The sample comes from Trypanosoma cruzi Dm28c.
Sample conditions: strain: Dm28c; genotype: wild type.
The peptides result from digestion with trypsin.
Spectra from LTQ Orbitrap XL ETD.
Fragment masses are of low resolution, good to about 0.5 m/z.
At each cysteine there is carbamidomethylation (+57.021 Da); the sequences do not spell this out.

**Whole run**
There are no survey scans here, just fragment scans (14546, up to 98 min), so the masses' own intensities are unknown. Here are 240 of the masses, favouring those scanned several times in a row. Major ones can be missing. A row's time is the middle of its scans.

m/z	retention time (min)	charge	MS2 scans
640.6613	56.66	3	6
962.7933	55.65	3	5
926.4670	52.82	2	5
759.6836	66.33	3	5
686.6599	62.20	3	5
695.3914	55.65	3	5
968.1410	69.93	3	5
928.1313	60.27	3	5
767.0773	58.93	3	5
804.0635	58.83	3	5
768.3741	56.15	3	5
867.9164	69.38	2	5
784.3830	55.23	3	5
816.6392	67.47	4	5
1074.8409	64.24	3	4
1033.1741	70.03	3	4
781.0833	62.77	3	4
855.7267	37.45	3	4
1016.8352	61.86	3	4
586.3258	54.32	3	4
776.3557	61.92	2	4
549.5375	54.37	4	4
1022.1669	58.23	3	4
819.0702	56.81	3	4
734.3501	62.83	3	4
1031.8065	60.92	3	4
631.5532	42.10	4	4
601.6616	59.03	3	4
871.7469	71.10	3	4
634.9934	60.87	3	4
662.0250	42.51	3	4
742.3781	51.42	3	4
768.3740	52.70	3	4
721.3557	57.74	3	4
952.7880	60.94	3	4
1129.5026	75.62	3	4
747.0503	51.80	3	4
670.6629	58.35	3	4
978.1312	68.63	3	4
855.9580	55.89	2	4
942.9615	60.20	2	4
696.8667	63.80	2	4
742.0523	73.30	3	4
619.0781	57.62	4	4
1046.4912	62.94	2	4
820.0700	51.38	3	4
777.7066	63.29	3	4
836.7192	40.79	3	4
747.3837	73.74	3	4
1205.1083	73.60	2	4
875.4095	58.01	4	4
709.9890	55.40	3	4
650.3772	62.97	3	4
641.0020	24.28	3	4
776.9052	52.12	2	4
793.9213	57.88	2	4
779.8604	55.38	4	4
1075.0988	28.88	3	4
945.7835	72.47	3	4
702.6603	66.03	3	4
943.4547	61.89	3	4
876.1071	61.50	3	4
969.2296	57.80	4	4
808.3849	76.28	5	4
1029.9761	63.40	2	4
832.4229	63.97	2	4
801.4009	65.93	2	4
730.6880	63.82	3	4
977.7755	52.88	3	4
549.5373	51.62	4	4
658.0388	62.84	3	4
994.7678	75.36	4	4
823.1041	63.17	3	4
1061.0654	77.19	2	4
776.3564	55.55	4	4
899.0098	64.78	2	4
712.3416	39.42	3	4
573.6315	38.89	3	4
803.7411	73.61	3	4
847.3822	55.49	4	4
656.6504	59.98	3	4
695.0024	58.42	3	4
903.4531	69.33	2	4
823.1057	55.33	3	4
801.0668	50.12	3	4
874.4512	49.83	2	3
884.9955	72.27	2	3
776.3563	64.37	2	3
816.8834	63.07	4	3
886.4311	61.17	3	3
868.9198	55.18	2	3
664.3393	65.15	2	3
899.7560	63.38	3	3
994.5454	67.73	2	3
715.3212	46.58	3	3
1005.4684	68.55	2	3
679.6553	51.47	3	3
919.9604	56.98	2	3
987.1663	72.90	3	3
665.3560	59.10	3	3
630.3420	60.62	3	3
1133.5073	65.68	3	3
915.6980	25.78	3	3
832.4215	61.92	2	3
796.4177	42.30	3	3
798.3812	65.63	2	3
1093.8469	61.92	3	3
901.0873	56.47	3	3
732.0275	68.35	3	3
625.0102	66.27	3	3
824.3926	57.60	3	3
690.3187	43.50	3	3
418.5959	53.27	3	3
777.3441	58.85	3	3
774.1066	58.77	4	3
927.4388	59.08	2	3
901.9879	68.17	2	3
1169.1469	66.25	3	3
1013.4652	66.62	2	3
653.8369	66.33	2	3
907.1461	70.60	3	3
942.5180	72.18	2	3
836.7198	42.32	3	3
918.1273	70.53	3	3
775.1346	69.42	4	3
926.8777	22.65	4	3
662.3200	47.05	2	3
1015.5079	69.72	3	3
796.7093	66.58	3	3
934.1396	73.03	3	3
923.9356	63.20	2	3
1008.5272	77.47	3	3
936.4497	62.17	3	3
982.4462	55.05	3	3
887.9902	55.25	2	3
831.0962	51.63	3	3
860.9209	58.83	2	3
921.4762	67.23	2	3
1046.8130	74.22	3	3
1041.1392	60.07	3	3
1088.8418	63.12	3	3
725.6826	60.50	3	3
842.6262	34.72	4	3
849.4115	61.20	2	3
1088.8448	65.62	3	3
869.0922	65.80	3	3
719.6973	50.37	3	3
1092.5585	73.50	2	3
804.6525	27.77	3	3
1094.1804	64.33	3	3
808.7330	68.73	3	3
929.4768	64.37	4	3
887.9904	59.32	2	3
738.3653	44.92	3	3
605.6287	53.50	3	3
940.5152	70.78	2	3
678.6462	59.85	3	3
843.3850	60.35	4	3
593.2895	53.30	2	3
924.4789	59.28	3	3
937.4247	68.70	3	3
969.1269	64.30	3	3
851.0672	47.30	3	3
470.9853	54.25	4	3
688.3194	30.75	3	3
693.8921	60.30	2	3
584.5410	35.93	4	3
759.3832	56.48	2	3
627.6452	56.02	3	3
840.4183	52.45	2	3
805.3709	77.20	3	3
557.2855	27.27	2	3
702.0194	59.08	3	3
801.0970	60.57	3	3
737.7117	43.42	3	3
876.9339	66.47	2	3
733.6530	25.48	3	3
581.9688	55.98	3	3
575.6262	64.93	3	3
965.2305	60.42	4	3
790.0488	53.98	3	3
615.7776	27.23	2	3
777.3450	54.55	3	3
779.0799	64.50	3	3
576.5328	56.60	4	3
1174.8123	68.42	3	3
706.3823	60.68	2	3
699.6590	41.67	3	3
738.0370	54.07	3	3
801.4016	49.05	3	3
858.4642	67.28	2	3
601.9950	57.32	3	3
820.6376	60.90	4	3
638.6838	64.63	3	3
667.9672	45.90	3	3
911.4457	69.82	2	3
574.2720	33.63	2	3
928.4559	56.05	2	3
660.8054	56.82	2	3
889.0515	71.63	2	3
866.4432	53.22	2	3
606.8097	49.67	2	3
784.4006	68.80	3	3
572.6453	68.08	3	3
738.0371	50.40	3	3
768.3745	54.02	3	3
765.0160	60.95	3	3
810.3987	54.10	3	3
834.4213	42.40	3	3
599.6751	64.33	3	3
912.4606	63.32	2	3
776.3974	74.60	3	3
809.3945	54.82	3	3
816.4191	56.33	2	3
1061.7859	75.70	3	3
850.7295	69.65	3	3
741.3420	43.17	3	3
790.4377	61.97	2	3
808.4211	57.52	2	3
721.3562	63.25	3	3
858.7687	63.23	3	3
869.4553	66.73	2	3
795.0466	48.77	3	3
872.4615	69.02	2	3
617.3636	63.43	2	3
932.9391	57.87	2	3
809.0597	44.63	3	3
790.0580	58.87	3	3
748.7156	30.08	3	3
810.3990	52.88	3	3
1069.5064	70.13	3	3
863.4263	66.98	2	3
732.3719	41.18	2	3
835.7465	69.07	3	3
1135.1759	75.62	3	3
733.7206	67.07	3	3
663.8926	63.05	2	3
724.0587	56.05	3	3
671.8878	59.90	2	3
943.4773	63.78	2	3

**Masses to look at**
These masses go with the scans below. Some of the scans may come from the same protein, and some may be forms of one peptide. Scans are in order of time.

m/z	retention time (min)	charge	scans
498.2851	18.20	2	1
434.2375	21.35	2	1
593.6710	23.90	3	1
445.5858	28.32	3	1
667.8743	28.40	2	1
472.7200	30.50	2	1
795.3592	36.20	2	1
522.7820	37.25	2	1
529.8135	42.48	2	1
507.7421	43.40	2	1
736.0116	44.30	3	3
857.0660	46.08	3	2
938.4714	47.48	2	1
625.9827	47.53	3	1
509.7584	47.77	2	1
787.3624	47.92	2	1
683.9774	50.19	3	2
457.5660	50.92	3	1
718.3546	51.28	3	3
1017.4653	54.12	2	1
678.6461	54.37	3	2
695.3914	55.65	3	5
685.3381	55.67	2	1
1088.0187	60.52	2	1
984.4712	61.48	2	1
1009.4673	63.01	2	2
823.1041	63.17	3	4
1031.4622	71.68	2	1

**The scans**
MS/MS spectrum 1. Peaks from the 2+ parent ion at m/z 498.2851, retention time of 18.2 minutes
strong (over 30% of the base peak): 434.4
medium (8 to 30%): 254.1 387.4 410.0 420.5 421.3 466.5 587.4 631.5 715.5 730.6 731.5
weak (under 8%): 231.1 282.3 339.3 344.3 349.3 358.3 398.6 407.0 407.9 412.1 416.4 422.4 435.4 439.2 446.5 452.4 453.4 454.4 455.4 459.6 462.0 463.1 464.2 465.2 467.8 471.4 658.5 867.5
Sequence: KHVEDIVR [probable, 90%]
Protein: Tyrosine aminotransferase (P33447)
Peak assignments: 387.4 y3 | 434.4 y7^2+ | 466.5 a4 | 631.5 y5 | 730.6 y6 | 731.5 y6 13C | 867.5 y7

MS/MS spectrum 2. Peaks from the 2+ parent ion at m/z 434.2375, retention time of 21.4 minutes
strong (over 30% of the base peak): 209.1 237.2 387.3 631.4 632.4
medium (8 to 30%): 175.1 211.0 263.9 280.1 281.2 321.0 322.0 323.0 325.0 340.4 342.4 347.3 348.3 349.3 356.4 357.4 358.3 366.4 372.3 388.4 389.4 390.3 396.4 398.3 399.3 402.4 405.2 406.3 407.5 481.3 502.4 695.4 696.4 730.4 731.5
Against scan 1, the neutral mass is about 128.10 Da lighter. Recurring here: that scan's y3, y5 and y6.
Sequence: HVEDIVR [confident, 98%]
Protein: Tyrosine aminotransferase (P33447)
Peak assignments: 175.1 y1 | 209.1 a2 | 237.2 b2 | 348.3 b3-H2O | 387.3 y3 | 481.3 b4 | 502.4 y4 | 631.4 y5 | 632.4 y5 13C | 730.4 y6 | 731.5 y6 13C

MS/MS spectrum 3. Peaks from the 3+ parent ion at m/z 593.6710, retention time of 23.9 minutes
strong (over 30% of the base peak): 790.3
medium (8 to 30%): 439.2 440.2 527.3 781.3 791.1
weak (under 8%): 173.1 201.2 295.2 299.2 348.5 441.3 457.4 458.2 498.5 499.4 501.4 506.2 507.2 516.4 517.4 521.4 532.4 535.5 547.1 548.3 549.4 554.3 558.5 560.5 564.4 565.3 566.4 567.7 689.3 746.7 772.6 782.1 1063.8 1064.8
Sequence: TVSDNAKPSPSPKPIIK [confident, 98%]
Protein: Tyrosine aminotransferase (P33447)
Peak assignments: 201.2 b2 | 440.2 y8^2+ | 517.4 b5 | 527.3 y15^3+ | 532.4 y10^2+ | 746.7 y14^2+ | 781.3 y15-H2O^2+ | 790.3 y15^2+ | 1063.8 y10 | 1064.8 y10 13C

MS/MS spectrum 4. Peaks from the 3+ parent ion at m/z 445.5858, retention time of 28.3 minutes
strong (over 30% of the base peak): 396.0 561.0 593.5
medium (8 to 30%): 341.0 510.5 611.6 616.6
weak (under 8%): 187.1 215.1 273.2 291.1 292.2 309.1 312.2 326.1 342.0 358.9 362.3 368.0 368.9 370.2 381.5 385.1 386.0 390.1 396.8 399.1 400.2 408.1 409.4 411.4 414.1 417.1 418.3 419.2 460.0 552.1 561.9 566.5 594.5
Sequence: LTTTRPVEVYR [confident, 98%]
Protein: Tyrosine aminotransferase (P33447)
Peak assignments: 187.1 a2 | 215.1 b2 | 417.1 b4 | 510.5 y8^2+ | 561.0 y9^2+ | 611.6 y10^2+

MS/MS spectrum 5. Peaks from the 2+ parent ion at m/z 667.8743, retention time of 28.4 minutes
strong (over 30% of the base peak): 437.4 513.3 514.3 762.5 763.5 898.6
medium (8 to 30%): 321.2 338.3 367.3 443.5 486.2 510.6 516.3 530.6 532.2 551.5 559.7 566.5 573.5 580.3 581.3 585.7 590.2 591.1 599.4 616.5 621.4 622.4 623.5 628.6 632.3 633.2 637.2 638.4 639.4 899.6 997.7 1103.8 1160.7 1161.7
Sequence: LTTTRPVEVYR [confident, 99%]
Protein: Tyrosine aminotransferase (P33447)
Peak assignments: 321.2 y2-NH3 | 338.3 y2 | 437.4 y3 | 510.6 y8^2+ | 566.5 y4 | 573.5 b5 | 762.5 y6 | 763.5 y6 13C | 898.6 b8 | 899.6 b8 13C | 997.7 b9 | 1160.7 b10 | 1161.7 b10 13C

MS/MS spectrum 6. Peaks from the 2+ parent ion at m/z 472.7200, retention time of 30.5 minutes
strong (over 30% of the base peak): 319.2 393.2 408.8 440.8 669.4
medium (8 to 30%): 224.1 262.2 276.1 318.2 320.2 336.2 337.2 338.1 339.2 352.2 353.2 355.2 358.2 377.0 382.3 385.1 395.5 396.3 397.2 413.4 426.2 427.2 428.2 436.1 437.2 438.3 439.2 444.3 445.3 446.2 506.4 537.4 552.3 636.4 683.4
Sequence: GAM(+15.99)YLMSR [confident, 99%]
Protein: Tyrosine aminotransferase (P33447)
Peak assignments: 262.2 y2 | 276.1 b3 | 393.2 y3 | 408.8 y6^2+ | 439.2 b4 | 444.3 y7^2+ | 506.4 y4 | 552.3 b5 | 669.4 y5 | 683.4 b6

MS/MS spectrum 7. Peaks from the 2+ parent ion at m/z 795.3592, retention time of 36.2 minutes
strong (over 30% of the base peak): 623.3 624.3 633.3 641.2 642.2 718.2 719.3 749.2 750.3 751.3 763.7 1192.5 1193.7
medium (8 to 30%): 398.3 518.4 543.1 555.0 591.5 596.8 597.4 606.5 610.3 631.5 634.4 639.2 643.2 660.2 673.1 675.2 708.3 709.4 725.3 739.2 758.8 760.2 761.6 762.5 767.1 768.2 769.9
Sequence: GPQDPSEM(+15.99)VDTLER [probable, 90%]
Protein: ATP-dependent 6-phosphofructokinase (pfk, V5DTU9)
Peak assignments: 398.3 b4 | 518.4 y4 | 596.8 y10^2+ | 633.3 y5 | 718.2 y12^2+ | 767.1 y13^2+ | 1192.5 y10 | 1193.7 y10 13C

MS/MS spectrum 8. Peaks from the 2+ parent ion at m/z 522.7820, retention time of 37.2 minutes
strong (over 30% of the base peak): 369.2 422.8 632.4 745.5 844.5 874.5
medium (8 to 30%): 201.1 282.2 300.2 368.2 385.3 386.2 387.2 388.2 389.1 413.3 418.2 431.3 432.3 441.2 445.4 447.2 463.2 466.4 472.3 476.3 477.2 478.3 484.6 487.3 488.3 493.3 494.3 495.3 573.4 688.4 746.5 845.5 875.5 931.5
Sequence: LSVGDPTLDK [confident, 99%]
Protein: Tyrosine aminotransferase (P33447)
Peak assignments: 201.1 b2 | 282.2 b3-H2O | 300.2 b3 | 422.8 y8^2+ | 466.4 y9^2+ | 472.3 b5 | 476.3 y4 | 573.4 y5 | 688.4 y6 | 745.5 y7 | 746.5 y7 13C | 844.5 y8 | 845.5 y8 13C | 931.5 y9

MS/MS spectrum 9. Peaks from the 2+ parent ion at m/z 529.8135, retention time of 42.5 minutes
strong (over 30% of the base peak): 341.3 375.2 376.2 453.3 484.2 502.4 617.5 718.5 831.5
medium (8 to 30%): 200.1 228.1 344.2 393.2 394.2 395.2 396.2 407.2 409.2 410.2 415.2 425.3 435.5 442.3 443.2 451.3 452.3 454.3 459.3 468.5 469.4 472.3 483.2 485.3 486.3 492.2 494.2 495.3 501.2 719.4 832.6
Sequence: NLLTSAAQIK [probable, 90%]
Protein: Tyrosine aminotransferase (P33447)
Peak assignments: 200.1 a2 | 228.1 b2 | 341.3 b3 | 425.3 b4-NH3 | 442.3 b4 | 459.3 y4 | 617.5 y6 | 718.5 y7 | 719.4 y7 13C | 831.5 y8 | 832.6 y8 13C

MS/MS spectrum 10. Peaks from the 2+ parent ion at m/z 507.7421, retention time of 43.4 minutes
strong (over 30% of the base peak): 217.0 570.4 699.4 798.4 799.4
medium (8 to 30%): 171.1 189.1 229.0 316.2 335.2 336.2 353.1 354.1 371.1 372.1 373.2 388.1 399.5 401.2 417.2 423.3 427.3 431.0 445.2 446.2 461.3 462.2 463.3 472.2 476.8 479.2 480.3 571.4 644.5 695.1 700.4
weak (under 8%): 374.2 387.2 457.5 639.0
Sequence: TDVEFFEK [confident, 99%]
Protein: Tyrosine aminotransferase (P33447)
Peak assignments: 189.1 a2 | 217.0 b2 | 316.2 b3 | 417.2 a4 | 423.3 y3 | 427.3 b4-H2O | 445.2 b4 | 457.5 y7^2+ | 570.4 y4 | 571.4 y4 13C | 699.4 y5 | 700.4 y5 13C | 798.4 y6 | 799.4 y6 13C

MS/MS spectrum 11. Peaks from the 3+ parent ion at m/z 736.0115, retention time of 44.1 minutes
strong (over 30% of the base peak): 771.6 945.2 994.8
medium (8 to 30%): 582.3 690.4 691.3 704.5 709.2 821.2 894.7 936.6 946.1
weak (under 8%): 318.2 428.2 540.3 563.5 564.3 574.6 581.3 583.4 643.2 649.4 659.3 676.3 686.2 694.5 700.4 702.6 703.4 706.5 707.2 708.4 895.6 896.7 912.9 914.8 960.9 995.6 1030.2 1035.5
Sequence: M(+15.99)AVTFVGNNTCIQEM(+15.99)FRR [probable, 90%]
Protein: Tubulin beta chain (P08562)
Peak assignments: 318.2 b3 | 704.5 b7-H2O | 771.6 y12^2+ | 821.2 y13^2+ | 894.7 y14^2+ | 945.2 y15^2+ | 994.8 y16^2+ | 1030.2 y17^2+

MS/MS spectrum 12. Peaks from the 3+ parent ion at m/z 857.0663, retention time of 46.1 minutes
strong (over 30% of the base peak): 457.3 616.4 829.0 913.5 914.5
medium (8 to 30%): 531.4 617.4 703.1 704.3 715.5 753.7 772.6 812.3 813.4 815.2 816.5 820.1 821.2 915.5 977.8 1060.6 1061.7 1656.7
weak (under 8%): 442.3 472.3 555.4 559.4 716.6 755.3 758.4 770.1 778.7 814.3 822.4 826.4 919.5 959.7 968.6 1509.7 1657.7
Sequence: LKEAIDSQECDGYFPTVGSPEAR [probable, 90%]
Protein: Tyrosine aminotransferase (P33447) (or a close relative)
Peak assignments: 442.3 b4 | 457.3 y9^2+ | 472.3 y4 | 555.4 b5 | 559.4 y5 | 616.4 y6 | 617.4 y6 13C | 715.5 y7 | 716.6 y7 13C | 755.3 b13^2+ | 778.7 y14^2+ | 816.5 y8 | 820.1 b14-H2O^2+ | 829.0 b14^2+ | 913.5 y9 | 914.5 y9 13C | 968.6 b17-H2O^2+ | 977.8 b17^2+ | 1060.6 y10 | 1509.7 b13 | 1656.7 b14 | 1657.7 b14 13C

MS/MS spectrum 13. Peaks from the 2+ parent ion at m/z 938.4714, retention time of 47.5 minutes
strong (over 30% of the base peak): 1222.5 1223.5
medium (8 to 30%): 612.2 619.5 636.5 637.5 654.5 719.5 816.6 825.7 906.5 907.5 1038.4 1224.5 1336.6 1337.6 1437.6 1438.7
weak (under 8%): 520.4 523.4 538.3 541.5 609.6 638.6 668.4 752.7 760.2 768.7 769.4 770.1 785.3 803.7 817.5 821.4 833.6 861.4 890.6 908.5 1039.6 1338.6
Sequence: LLIVTNPSNPCGSNFSR [probable, 90%]
Protein: Tyrosine aminotransferase (P33447)
Peak assignments: 612.2 y11^2+ | 636.5 b6-H2O | 637.5 b6-NH3 | 638.6 b6-NH3 13C | 654.5 b6 | 719.5 y13^2+ | 816.6 y15-H2O^2+ | 821.4 b8-NH3 | 825.7 y15^2+ | 906.5 y8-H2O | 1038.4 y9 | 1039.6 y9 13C | 1222.5 y11 | 1223.5 y11 13C | 1336.6 y12 | 1337.6 y12 13C | 1437.6 y13 | 1438.7 y13 13C

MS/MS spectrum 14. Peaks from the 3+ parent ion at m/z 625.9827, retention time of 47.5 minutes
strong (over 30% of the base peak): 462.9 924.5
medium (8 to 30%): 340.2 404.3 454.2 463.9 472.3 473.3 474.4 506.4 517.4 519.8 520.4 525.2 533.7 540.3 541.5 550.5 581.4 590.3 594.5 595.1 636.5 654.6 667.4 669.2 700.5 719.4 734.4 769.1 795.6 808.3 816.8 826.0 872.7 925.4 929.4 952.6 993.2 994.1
Sequence: LLIVTNPSNPCGSNFSR [probable, 90%]
Protein: Tyrosine aminotransferase (P33447)
Peak assignments: 340.2 b3 | 462.9 y8^2+ | 519.8 y9^2+ | 540.3 b5 | 636.5 b6-H2O | 654.6 b6 | 667.4 y6 | 719.4 y13^2+ | 734.4 b14^2+ or b7-NH3 | 769.1 y14^2+ | 808.3 b15^2+ | 924.5 y8 | 925.4 y8 13C | 952.6 b9

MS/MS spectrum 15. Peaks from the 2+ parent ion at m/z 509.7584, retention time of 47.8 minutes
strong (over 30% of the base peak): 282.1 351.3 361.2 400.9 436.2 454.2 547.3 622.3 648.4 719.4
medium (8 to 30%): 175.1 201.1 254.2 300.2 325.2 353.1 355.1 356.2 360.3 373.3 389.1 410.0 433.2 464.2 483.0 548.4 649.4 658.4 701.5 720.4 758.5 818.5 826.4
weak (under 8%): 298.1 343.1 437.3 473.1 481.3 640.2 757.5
Sequence: EAVATWWR [confident, 99%]
Protein: Tyrosine aminotransferase (P33447)
Peak assignments: 175.1 y1 | 201.1 b2 | 282.1 b3-H2O | 300.2 b3 | 343.1 y2-H2O | 353.1 b4-H2O | 360.3 y5^2+ | 361.2 y2 | 410.0 y6^2+ | 454.2 b5-H2O | 547.3 y3 | 548.4 y3 13C | 648.4 y4 | 649.4 y4 13C | 658.4 b6 | 719.4 y5 | 720.4 y5 13C | 818.5 y6 | 826.4 b7-H2O

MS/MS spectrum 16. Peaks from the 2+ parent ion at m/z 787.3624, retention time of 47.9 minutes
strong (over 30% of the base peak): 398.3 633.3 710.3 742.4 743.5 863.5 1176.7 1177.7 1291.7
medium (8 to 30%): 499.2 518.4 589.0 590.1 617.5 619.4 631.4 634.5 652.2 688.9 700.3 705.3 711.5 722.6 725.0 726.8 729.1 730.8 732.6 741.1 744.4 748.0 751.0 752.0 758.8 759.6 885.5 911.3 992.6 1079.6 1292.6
Compared with scan 7, this peptide measures about 15.99 Da lighter. Recurring here: scan 7's b4, y4 and y5. Shifted by that mass, divided by the ion's charge: scan 7's y10 to 1176.7, y10^2+ to 589.0, y12^2+ to 710.3.
Sequence: GPQDPSEMVDTLER [confident, 99%]
Protein: ATP-dependent 6-phosphofructokinase (pfk, V5DTU9)
Peak assignments: 398.3 b4 | 518.4 y4 | 589.0 y10^2+ | 633.3 y5 | 634.5 y5 13C | 710.3 y12^2+ | 732.6 y6 | 863.5 y7 | 992.6 y8 | 1079.6 y9 | 1176.7 y10 | 1177.7 y10 13C | 1291.7 y11 | 1292.6 y11 13C

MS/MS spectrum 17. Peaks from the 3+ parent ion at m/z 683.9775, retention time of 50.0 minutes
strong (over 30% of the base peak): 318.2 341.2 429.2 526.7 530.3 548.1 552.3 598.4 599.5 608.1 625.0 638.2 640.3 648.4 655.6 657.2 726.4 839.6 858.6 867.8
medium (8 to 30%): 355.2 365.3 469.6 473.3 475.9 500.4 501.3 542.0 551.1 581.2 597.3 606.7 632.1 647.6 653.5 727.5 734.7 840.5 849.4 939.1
Sequence: M(+15.99)AVTFVGNNTCIQEM(+15.99)FR [confident, 99%]
Protein: Tubulin beta chain (P08562)
Peak assignments: 318.2 b3 | 475.9 b9^2+ | 500.4 y7^2+ | 526.7 b10^2+ | 542.0 y8-H2O^2+ | 551.1 y8^2+ | 597.3 b11-H2O^2+ | 598.4 y4 | 599.5 y4 13C | 606.7 b11^2+ | 608.1 y9^2+ | 726.4 y5 | 727.5 y5 13C | 839.6 y6

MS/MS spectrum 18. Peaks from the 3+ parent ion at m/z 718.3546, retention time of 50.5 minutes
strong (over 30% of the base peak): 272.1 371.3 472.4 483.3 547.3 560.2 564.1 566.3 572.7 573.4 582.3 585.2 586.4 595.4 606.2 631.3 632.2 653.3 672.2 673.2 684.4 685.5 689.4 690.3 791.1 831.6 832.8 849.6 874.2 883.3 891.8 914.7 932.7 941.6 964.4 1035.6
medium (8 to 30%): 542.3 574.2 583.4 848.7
Sequence: GKDPNATFTSVADFETTVPR [confident, 99%]
Protein: Tyrosine aminotransferase (P33447)
Peak assignments: 272.1 y2 | 371.3 y3 | 472.4 y4 | 573.4 y5 | 574.2 y5 13C | 595.4 b12^2+ | 684.4 b7 | 791.1 b15^2+ | 849.6 y7 | 941.6 b18^2+ | 964.4 y8 | 1035.6 y9

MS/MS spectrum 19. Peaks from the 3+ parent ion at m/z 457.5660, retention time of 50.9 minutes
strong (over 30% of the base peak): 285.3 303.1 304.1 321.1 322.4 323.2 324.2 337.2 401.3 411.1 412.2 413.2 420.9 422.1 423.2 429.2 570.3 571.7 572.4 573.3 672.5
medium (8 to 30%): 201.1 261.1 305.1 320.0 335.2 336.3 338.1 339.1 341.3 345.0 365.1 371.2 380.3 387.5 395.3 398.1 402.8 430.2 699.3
Compared with scan 10, the neutral mass is about 356.21 Da heavier. Recurring here: that scan's y3, y4 and y5.
Sequence: DIKTDVEFFEK [confident, 99%]
Protein: Tyrosine aminotransferase (P33447)
Peak assignments: 201.1 a2 | 341.3 y5-H2O^2+ | 401.3 b7^2+ | 423.2 y3 | 570.3 y4 | 571.7 y9^2+ | 699.3 y5

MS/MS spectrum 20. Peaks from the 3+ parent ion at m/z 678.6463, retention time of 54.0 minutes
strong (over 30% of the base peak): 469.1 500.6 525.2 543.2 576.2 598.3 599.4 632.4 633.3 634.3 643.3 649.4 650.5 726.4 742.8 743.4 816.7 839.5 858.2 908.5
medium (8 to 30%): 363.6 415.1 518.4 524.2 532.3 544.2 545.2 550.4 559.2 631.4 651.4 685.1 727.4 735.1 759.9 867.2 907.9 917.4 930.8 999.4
Relative to scan 17, this peptide measures about 15.99 Da lighter. The peaks in common include that scan's y4, y5 and y6. Moved by the same mass, divided by the ion's charge: that scan's b10^2+ to 518.4.
Sequence: MAVTFVGNNTCIQEM(+15.99)FR [confident, 99%]
Protein: Tubulin beta chain (P08562)
Peak assignments: 518.4 b10^2+ | 532.3 b5-H2O | 550.4 b5 | 598.3 y4 | 631.4 b6-H2O | 649.4 b6 | 726.4 y5 | 727.4 y5 13C | 742.8 y12^2+ | 816.7 y13^2+ | 839.5 y6 | 867.2 y14^2+ | 930.8 b16^2+ | 999.4 y7

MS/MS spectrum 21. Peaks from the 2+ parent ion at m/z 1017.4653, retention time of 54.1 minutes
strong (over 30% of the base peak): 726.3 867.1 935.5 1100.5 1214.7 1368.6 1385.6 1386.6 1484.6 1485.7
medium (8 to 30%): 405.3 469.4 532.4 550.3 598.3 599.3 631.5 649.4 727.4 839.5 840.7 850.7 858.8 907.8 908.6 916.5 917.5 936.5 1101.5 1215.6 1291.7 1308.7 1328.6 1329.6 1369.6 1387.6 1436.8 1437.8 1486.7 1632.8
Same neutral mass as scan 20, at another charge and at about the same time. Recurring here: scan 20's b5, b6, y4, y5, y6 and y14^2+.
Sequence: MAVTFVGNNTCIQEM(+15.99)FR [confident, 99%]
Protein: Tubulin beta chain (P08562)
Peak assignments: 469.4 y3 | 532.4 b5-H2O | 550.3 b5 | 598.3 y4 | 631.5 b6-H2O | 649.4 b6 | 726.3 y5 | 727.4 y5 13C | 839.5 y6 | 840.7 y6 13C | 867.1 y14^2+ | 916.5 b9-H2O or y15^2+ | 1100.5 y8 | 1101.5 y8 13C | 1214.7 y9 | 1215.6 y9 13C | 1291.7 b12-NH3 | 1308.7 b12 | 1328.6 y10 | 1329.6 y10 13C | 1368.6 y11-NH3 | 1369.6 y11-NH3 13C | 1385.6 y11 | 1386.6 y11 13C | 1436.8 b13 | 1437.8 b13 13C | 1484.6 y12 | 1485.7 y12 13C

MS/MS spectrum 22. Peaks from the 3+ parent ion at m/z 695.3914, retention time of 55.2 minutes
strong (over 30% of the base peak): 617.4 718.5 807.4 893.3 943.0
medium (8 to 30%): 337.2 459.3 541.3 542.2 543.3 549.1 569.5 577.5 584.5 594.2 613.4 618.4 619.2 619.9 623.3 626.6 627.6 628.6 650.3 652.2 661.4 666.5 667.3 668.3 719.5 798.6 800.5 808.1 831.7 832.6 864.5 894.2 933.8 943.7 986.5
Relative to scan 9, this peptide measures about 1025.54 Da heavier. Recurring here: scan 9's y4, y6, y7 and y8.
Sequence: LSVGDPTLDKNLLTSAAQIK [confident, 99%]
Protein: Tyrosine aminotransferase (P33447)
Peak assignments: 459.3 y4 | 594.2 y11^2+ | 617.4 y6 | 627.6 b12^2+ | 718.5 y7 | 719.5 y7 13C | 807.4 y15^2+ | 831.7 y8 | 832.6 y8 13C | 864.5 y16^2+ | 893.3 y17^2+ | 943.0 y18^2+ | 986.5 y19^2+

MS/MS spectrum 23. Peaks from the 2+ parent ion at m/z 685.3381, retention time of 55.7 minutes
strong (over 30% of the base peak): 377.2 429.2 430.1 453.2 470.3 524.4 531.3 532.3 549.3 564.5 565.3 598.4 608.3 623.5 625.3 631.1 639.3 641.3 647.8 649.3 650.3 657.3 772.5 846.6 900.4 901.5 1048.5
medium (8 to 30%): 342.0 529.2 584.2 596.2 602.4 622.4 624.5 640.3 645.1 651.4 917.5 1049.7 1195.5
Sequence: (+27.99)-RVGEQFTAMFR [likely, 75%]; alternatively something else [unlikely, 25%]
Protein: Tubulin beta chain (P08562), if the peptide is right
Peak assignments: 453.2 y3 or b4-NH3 | 470.3 b4 | 524.4 y4 | 598.4 b5 | 625.3 y5 | 772.5 y6 | 846.6 b7 | 900.4 y7 | 901.5 y7 13C | 917.5 b8 | 1048.5 b9 | 1049.7 b9 13C | 1195.5 b10

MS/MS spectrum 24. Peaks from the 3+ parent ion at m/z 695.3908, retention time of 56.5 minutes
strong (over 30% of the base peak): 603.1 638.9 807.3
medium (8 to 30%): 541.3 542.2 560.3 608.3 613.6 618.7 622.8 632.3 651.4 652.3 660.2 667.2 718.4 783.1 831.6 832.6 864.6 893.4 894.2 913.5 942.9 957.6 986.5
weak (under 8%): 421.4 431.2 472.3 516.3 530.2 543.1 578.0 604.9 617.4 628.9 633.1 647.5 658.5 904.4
The same precursor as scan 22. The peaks in common include that scan's y6, y7, y8, y15^2+, y16^2+, y17^2+, y18^2+ and y19^2+.
Sequence: LSVGDPTLDKNLLTSAAQIK [confident, 99%]
Protein: Tyrosine aminotransferase (P33447)
Peak assignments: 472.3 b5 | 541.3 a6 | 617.4 y6 | 628.9 y18^3+ | 651.4 y12^2+ | 718.4 y7 | 807.3 y15^2+ | 831.6 y8 | 864.6 y16^2+ | 893.4 y17^2+ | 913.5 b18^2+ | 942.9 y18^2+ | 986.5 y19^2+

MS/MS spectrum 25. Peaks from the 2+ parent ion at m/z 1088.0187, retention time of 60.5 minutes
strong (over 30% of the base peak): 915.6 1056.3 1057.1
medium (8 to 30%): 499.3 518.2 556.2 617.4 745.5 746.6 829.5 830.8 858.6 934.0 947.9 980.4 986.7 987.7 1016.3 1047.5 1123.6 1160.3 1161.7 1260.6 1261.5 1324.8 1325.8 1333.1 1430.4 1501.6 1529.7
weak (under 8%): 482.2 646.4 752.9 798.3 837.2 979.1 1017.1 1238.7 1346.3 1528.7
Sequence: (+42.01)-SSWDVSM(+15.99)SNHAGLVFNPIR [confident, 99%]
Protein: Tyrosine aminotransferase (P33447)
Peak assignments: 482.2 y4-NH3 | 499.3 y4 | 518.2 b4 | 617.4 b5 | 646.4 y5 | 745.5 y6 | 829.5 y15^2+ | 858.6 y7 | 915.6 y8 | 980.4 y17^2+ | 986.7 y9 | 1123.6 y10 | 1260.6 b11 | 1261.5 b11 13C | 1324.8 y12 | 1325.8 y12 13C | 1430.4 b13 | 1529.7 b14

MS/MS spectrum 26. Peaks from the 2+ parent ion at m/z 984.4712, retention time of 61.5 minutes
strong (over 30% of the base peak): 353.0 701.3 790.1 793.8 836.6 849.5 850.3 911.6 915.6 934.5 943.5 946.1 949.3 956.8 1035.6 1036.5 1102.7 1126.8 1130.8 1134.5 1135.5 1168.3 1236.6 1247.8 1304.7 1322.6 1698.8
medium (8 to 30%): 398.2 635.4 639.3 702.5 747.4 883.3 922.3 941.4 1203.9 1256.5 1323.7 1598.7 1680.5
Sequence: DPNATFTSVADFETTVPR [probable, 90%]
Protein: Tyrosine aminotransferase (P33447)
Peak assignments: 398.2 b4 | 747.4 b7 | 849.5 y7 | 1035.6 y9 | 1036.5 y9 13C | 1134.5 y10 | 1135.5 y10 13C | 1322.6 y12 | 1323.7 y12 13C

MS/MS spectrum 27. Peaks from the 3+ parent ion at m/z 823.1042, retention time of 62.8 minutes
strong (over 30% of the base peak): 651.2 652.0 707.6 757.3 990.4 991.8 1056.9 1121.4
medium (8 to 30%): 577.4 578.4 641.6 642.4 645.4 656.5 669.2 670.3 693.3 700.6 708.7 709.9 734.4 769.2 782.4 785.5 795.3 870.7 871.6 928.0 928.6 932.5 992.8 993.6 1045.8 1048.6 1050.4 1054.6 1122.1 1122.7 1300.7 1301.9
Sequence: LLEEENVQVLPGTIFHAPGFTR [confident, 99%]
Protein: Tyrosine aminotransferase (P33447)
Peak assignments: 577.4 y5 | 651.2 y12^2+ | 707.6 y13^2+ | 757.3 y14^2+ | 785.5 y7 | 870.7 y16^2+ | 928.0 y17^2+ | 932.5 y8 | 991.8 y18^2+ | 1045.8 y9 | 1054.6 b9 | 1056.9 y19^2+ | 1121.4 y20^2+ | 1300.7 y12

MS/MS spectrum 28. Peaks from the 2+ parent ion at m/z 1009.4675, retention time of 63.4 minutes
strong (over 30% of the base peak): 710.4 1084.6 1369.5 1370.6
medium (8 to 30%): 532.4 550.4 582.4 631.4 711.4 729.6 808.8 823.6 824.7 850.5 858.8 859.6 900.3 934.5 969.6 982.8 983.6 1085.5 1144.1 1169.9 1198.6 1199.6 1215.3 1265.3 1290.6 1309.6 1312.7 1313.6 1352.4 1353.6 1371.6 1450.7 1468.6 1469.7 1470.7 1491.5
Compared with scan 21, this peptide measures about 16.00 Da lighter. The peaks in common include scan 21's b5. Moved by the same mass: scan 21's y4 to 582.4, y5 to 710.4, y6 to 823.6, y8 to 1084.6, y9 to 1198.6.
Sequence: MAVTFVGNNTCIQEMFR [confident, 99%]
Protein: Tubulin beta chain (P08562)
Peak assignments: 532.4 b5-H2O | 550.4 b5 | 582.4 y4 | 631.4 b6-H2O | 710.4 y5 | 711.4 y5 13C | 823.6 y6 | 934.5 b9 | 983.6 y7 | 1084.6 y8 | 1085.5 y8 13C | 1198.6 y9 | 1199.6 y9 13C | 1290.6 b12-H2O | 1312.7 y10 | 1313.6 y10 13C | 1369.5 y11 | 1370.6 y11 13C | 1450.7 y12-H2O | 1468.6 y12 | 1469.7 y12 13C

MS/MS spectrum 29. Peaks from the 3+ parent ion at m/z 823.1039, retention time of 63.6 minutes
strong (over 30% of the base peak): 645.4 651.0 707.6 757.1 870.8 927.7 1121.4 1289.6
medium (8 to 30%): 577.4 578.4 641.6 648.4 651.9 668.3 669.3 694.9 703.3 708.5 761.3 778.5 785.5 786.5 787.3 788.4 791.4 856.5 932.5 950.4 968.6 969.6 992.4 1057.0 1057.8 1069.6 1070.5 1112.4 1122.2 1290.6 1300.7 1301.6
The same precursor as scan 27. The peaks in common include that scan's y12, y12^2+, y13^2+, y14^2+, y16^2+, y17^2+, y19^2+ and y20^2+.
Sequence: LLEEENVQVLPGTIFHAPGFTR [confident, 99%]
Protein: Tyrosine aminotransferase (P33447)
Peak assignments: 577.4 y5 | 648.4 y6 | 651.0 y12^2+ | 707.6 y13^2+ | 757.1 y14^2+ | 785.5 y7 | 870.8 y16^2+ | 927.7 y17^2+ | 932.5 y8 | 992.4 y18^2+ | 1057.0 y19^2+ | 1121.4 y20^2+ | 1300.7 y12 | 1301.6 y12 13C

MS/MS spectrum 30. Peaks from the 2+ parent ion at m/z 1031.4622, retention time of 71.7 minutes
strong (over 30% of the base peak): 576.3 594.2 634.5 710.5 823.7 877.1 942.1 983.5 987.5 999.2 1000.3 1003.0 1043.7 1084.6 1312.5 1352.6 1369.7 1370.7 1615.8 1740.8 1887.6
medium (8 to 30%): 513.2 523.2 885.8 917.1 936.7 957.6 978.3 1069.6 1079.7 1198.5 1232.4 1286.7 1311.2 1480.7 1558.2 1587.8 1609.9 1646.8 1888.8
Compared with scan 28, this peptide measures about 43.99 Da heavier. Recurring here: scan 28's y5, y6, y7, y8, y9, y10 and y11. Moved by the same mass: that scan's b5 to 594.2, b9 to 978.3.
Sequence: (+27.99)-M(+15.99)AVTFVGNNTCIQEMFR [probable, 90%]
Protein: Tubulin beta chain (P08562)
Peak assignments: 576.3 b5-H2O | 594.2 b5 | 710.5 y5 | 823.7 y6 | 978.3 b9 | 983.5 y7 | 1079.7 b10 | 1084.6 y8 | 1198.5 y9 | 1312.5 y10 | 1352.6 b12 | 1369.7 y11 | 1480.7 b13 | 1609.9 b14 | 1615.8 y13 | 1740.8 b15 | 1887.6 b16 | 1888.8 b16 13C

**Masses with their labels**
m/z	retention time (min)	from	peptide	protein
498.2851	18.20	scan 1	KHVEDIVR	Tyrosine aminotransferase (P33447)
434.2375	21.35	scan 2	HVEDIVR	Tyrosine aminotransferase (P33447)
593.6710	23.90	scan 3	TVSDNAKPSPSPKPIIK	Tyrosine aminotransferase (P33447)
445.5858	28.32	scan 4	LTTTRPVEVYR	Tyrosine aminotransferase (P33447)
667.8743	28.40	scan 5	LTTTRPVEVYR	Tyrosine aminotransferase (P33447)
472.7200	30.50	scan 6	GAM(+15.99)YLMSR	Tyrosine aminotransferase (P33447)
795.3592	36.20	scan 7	GPQDPSEM(+15.99)VDTLER	pfk
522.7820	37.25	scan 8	LSVGDPTLDK	Tyrosine aminotransferase (P33447)
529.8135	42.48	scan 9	NLLTSAAQIK	Tyrosine aminotransferase (P33447)
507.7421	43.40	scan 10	TDVEFFEK	Tyrosine aminotransferase (P33447)
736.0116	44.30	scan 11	M(+15.99)AVTFVGNNTCIQEM(+15.99)FRR	Tubulin beta chain (P08562)
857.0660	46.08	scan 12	LKEAIDSQECDGYFPTVGSPEAR	Tyrosine aminotransferase (P33447) (or a close relative)
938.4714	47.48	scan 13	LLIVTNPSNPCGSNFSR	Tyrosine aminotransferase (P33447)
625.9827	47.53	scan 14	LLIVTNPSNPCGSNFSR	Tyrosine aminotransferase (P33447)
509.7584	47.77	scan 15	EAVATWWR	Tyrosine aminotransferase (P33447)
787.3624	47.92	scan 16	GPQDPSEMVDTLER	pfk
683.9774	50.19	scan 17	M(+15.99)AVTFVGNNTCIQEM(+15.99)FR	Tubulin beta chain (P08562)
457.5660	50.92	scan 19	DIKTDVEFFEK	Tyrosine aminotransferase (P33447)
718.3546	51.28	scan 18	GKDPNATFTSVADFETTVPR	Tyrosine aminotransferase (P33447)
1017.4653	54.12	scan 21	MAVTFVGNNTCIQEM(+15.99)FR	Tubulin beta chain (P08562)
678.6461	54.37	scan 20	MAVTFVGNNTCIQEM(+15.99)FR	Tubulin beta chain (P08562)
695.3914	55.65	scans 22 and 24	LSVGDPTLDKNLLTSAAQIK	Tyrosine aminotransferase (P33447)
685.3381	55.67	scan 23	(+27.99)-RVGEQFTAMFR (uncertain)	Tubulin beta chain (P08562), if the peptide is right
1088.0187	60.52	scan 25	(+42.01)-SSWDVSM(+15.99)SNHAGLVFNPIR	Tyrosine aminotransferase (P33447)
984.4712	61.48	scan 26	DPNATFTSVADFETTVPR	Tyrosine aminotransferase (P33447)
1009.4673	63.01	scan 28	MAVTFVGNNTCIQEMFR	Tubulin beta chain (P08562)
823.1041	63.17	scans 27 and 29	LLEEENVQVLPGTIFHAPGFTR	Tyrosine aminotransferase (P33447)
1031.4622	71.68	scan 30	(+27.99)-M(+15.99)AVTFVGNNTCIQEMFR	Tubulin beta chain (P08562)

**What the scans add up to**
- Scans 1, 2, 3, 4, 5, 6, 8, 9, 10, 12, 13, 14, 15, 18, 19, 22, 24, 25, 26, 27 and 29: 17 peptides of Tyrosine aminotransferase (P33447). These scans cover residues 2-57, 59-89, 180-204, 226-245, 342-349 and 357-400 of its 416 residues. 1 of the peptides could also come from a close relative.
- Scans 11, 17, 20, 21, 28 and 30: 2 peptides of Tubulin beta chain (P08562). These scans cover residues 363-380 of its 442 residues. Scan 23 may belong here too.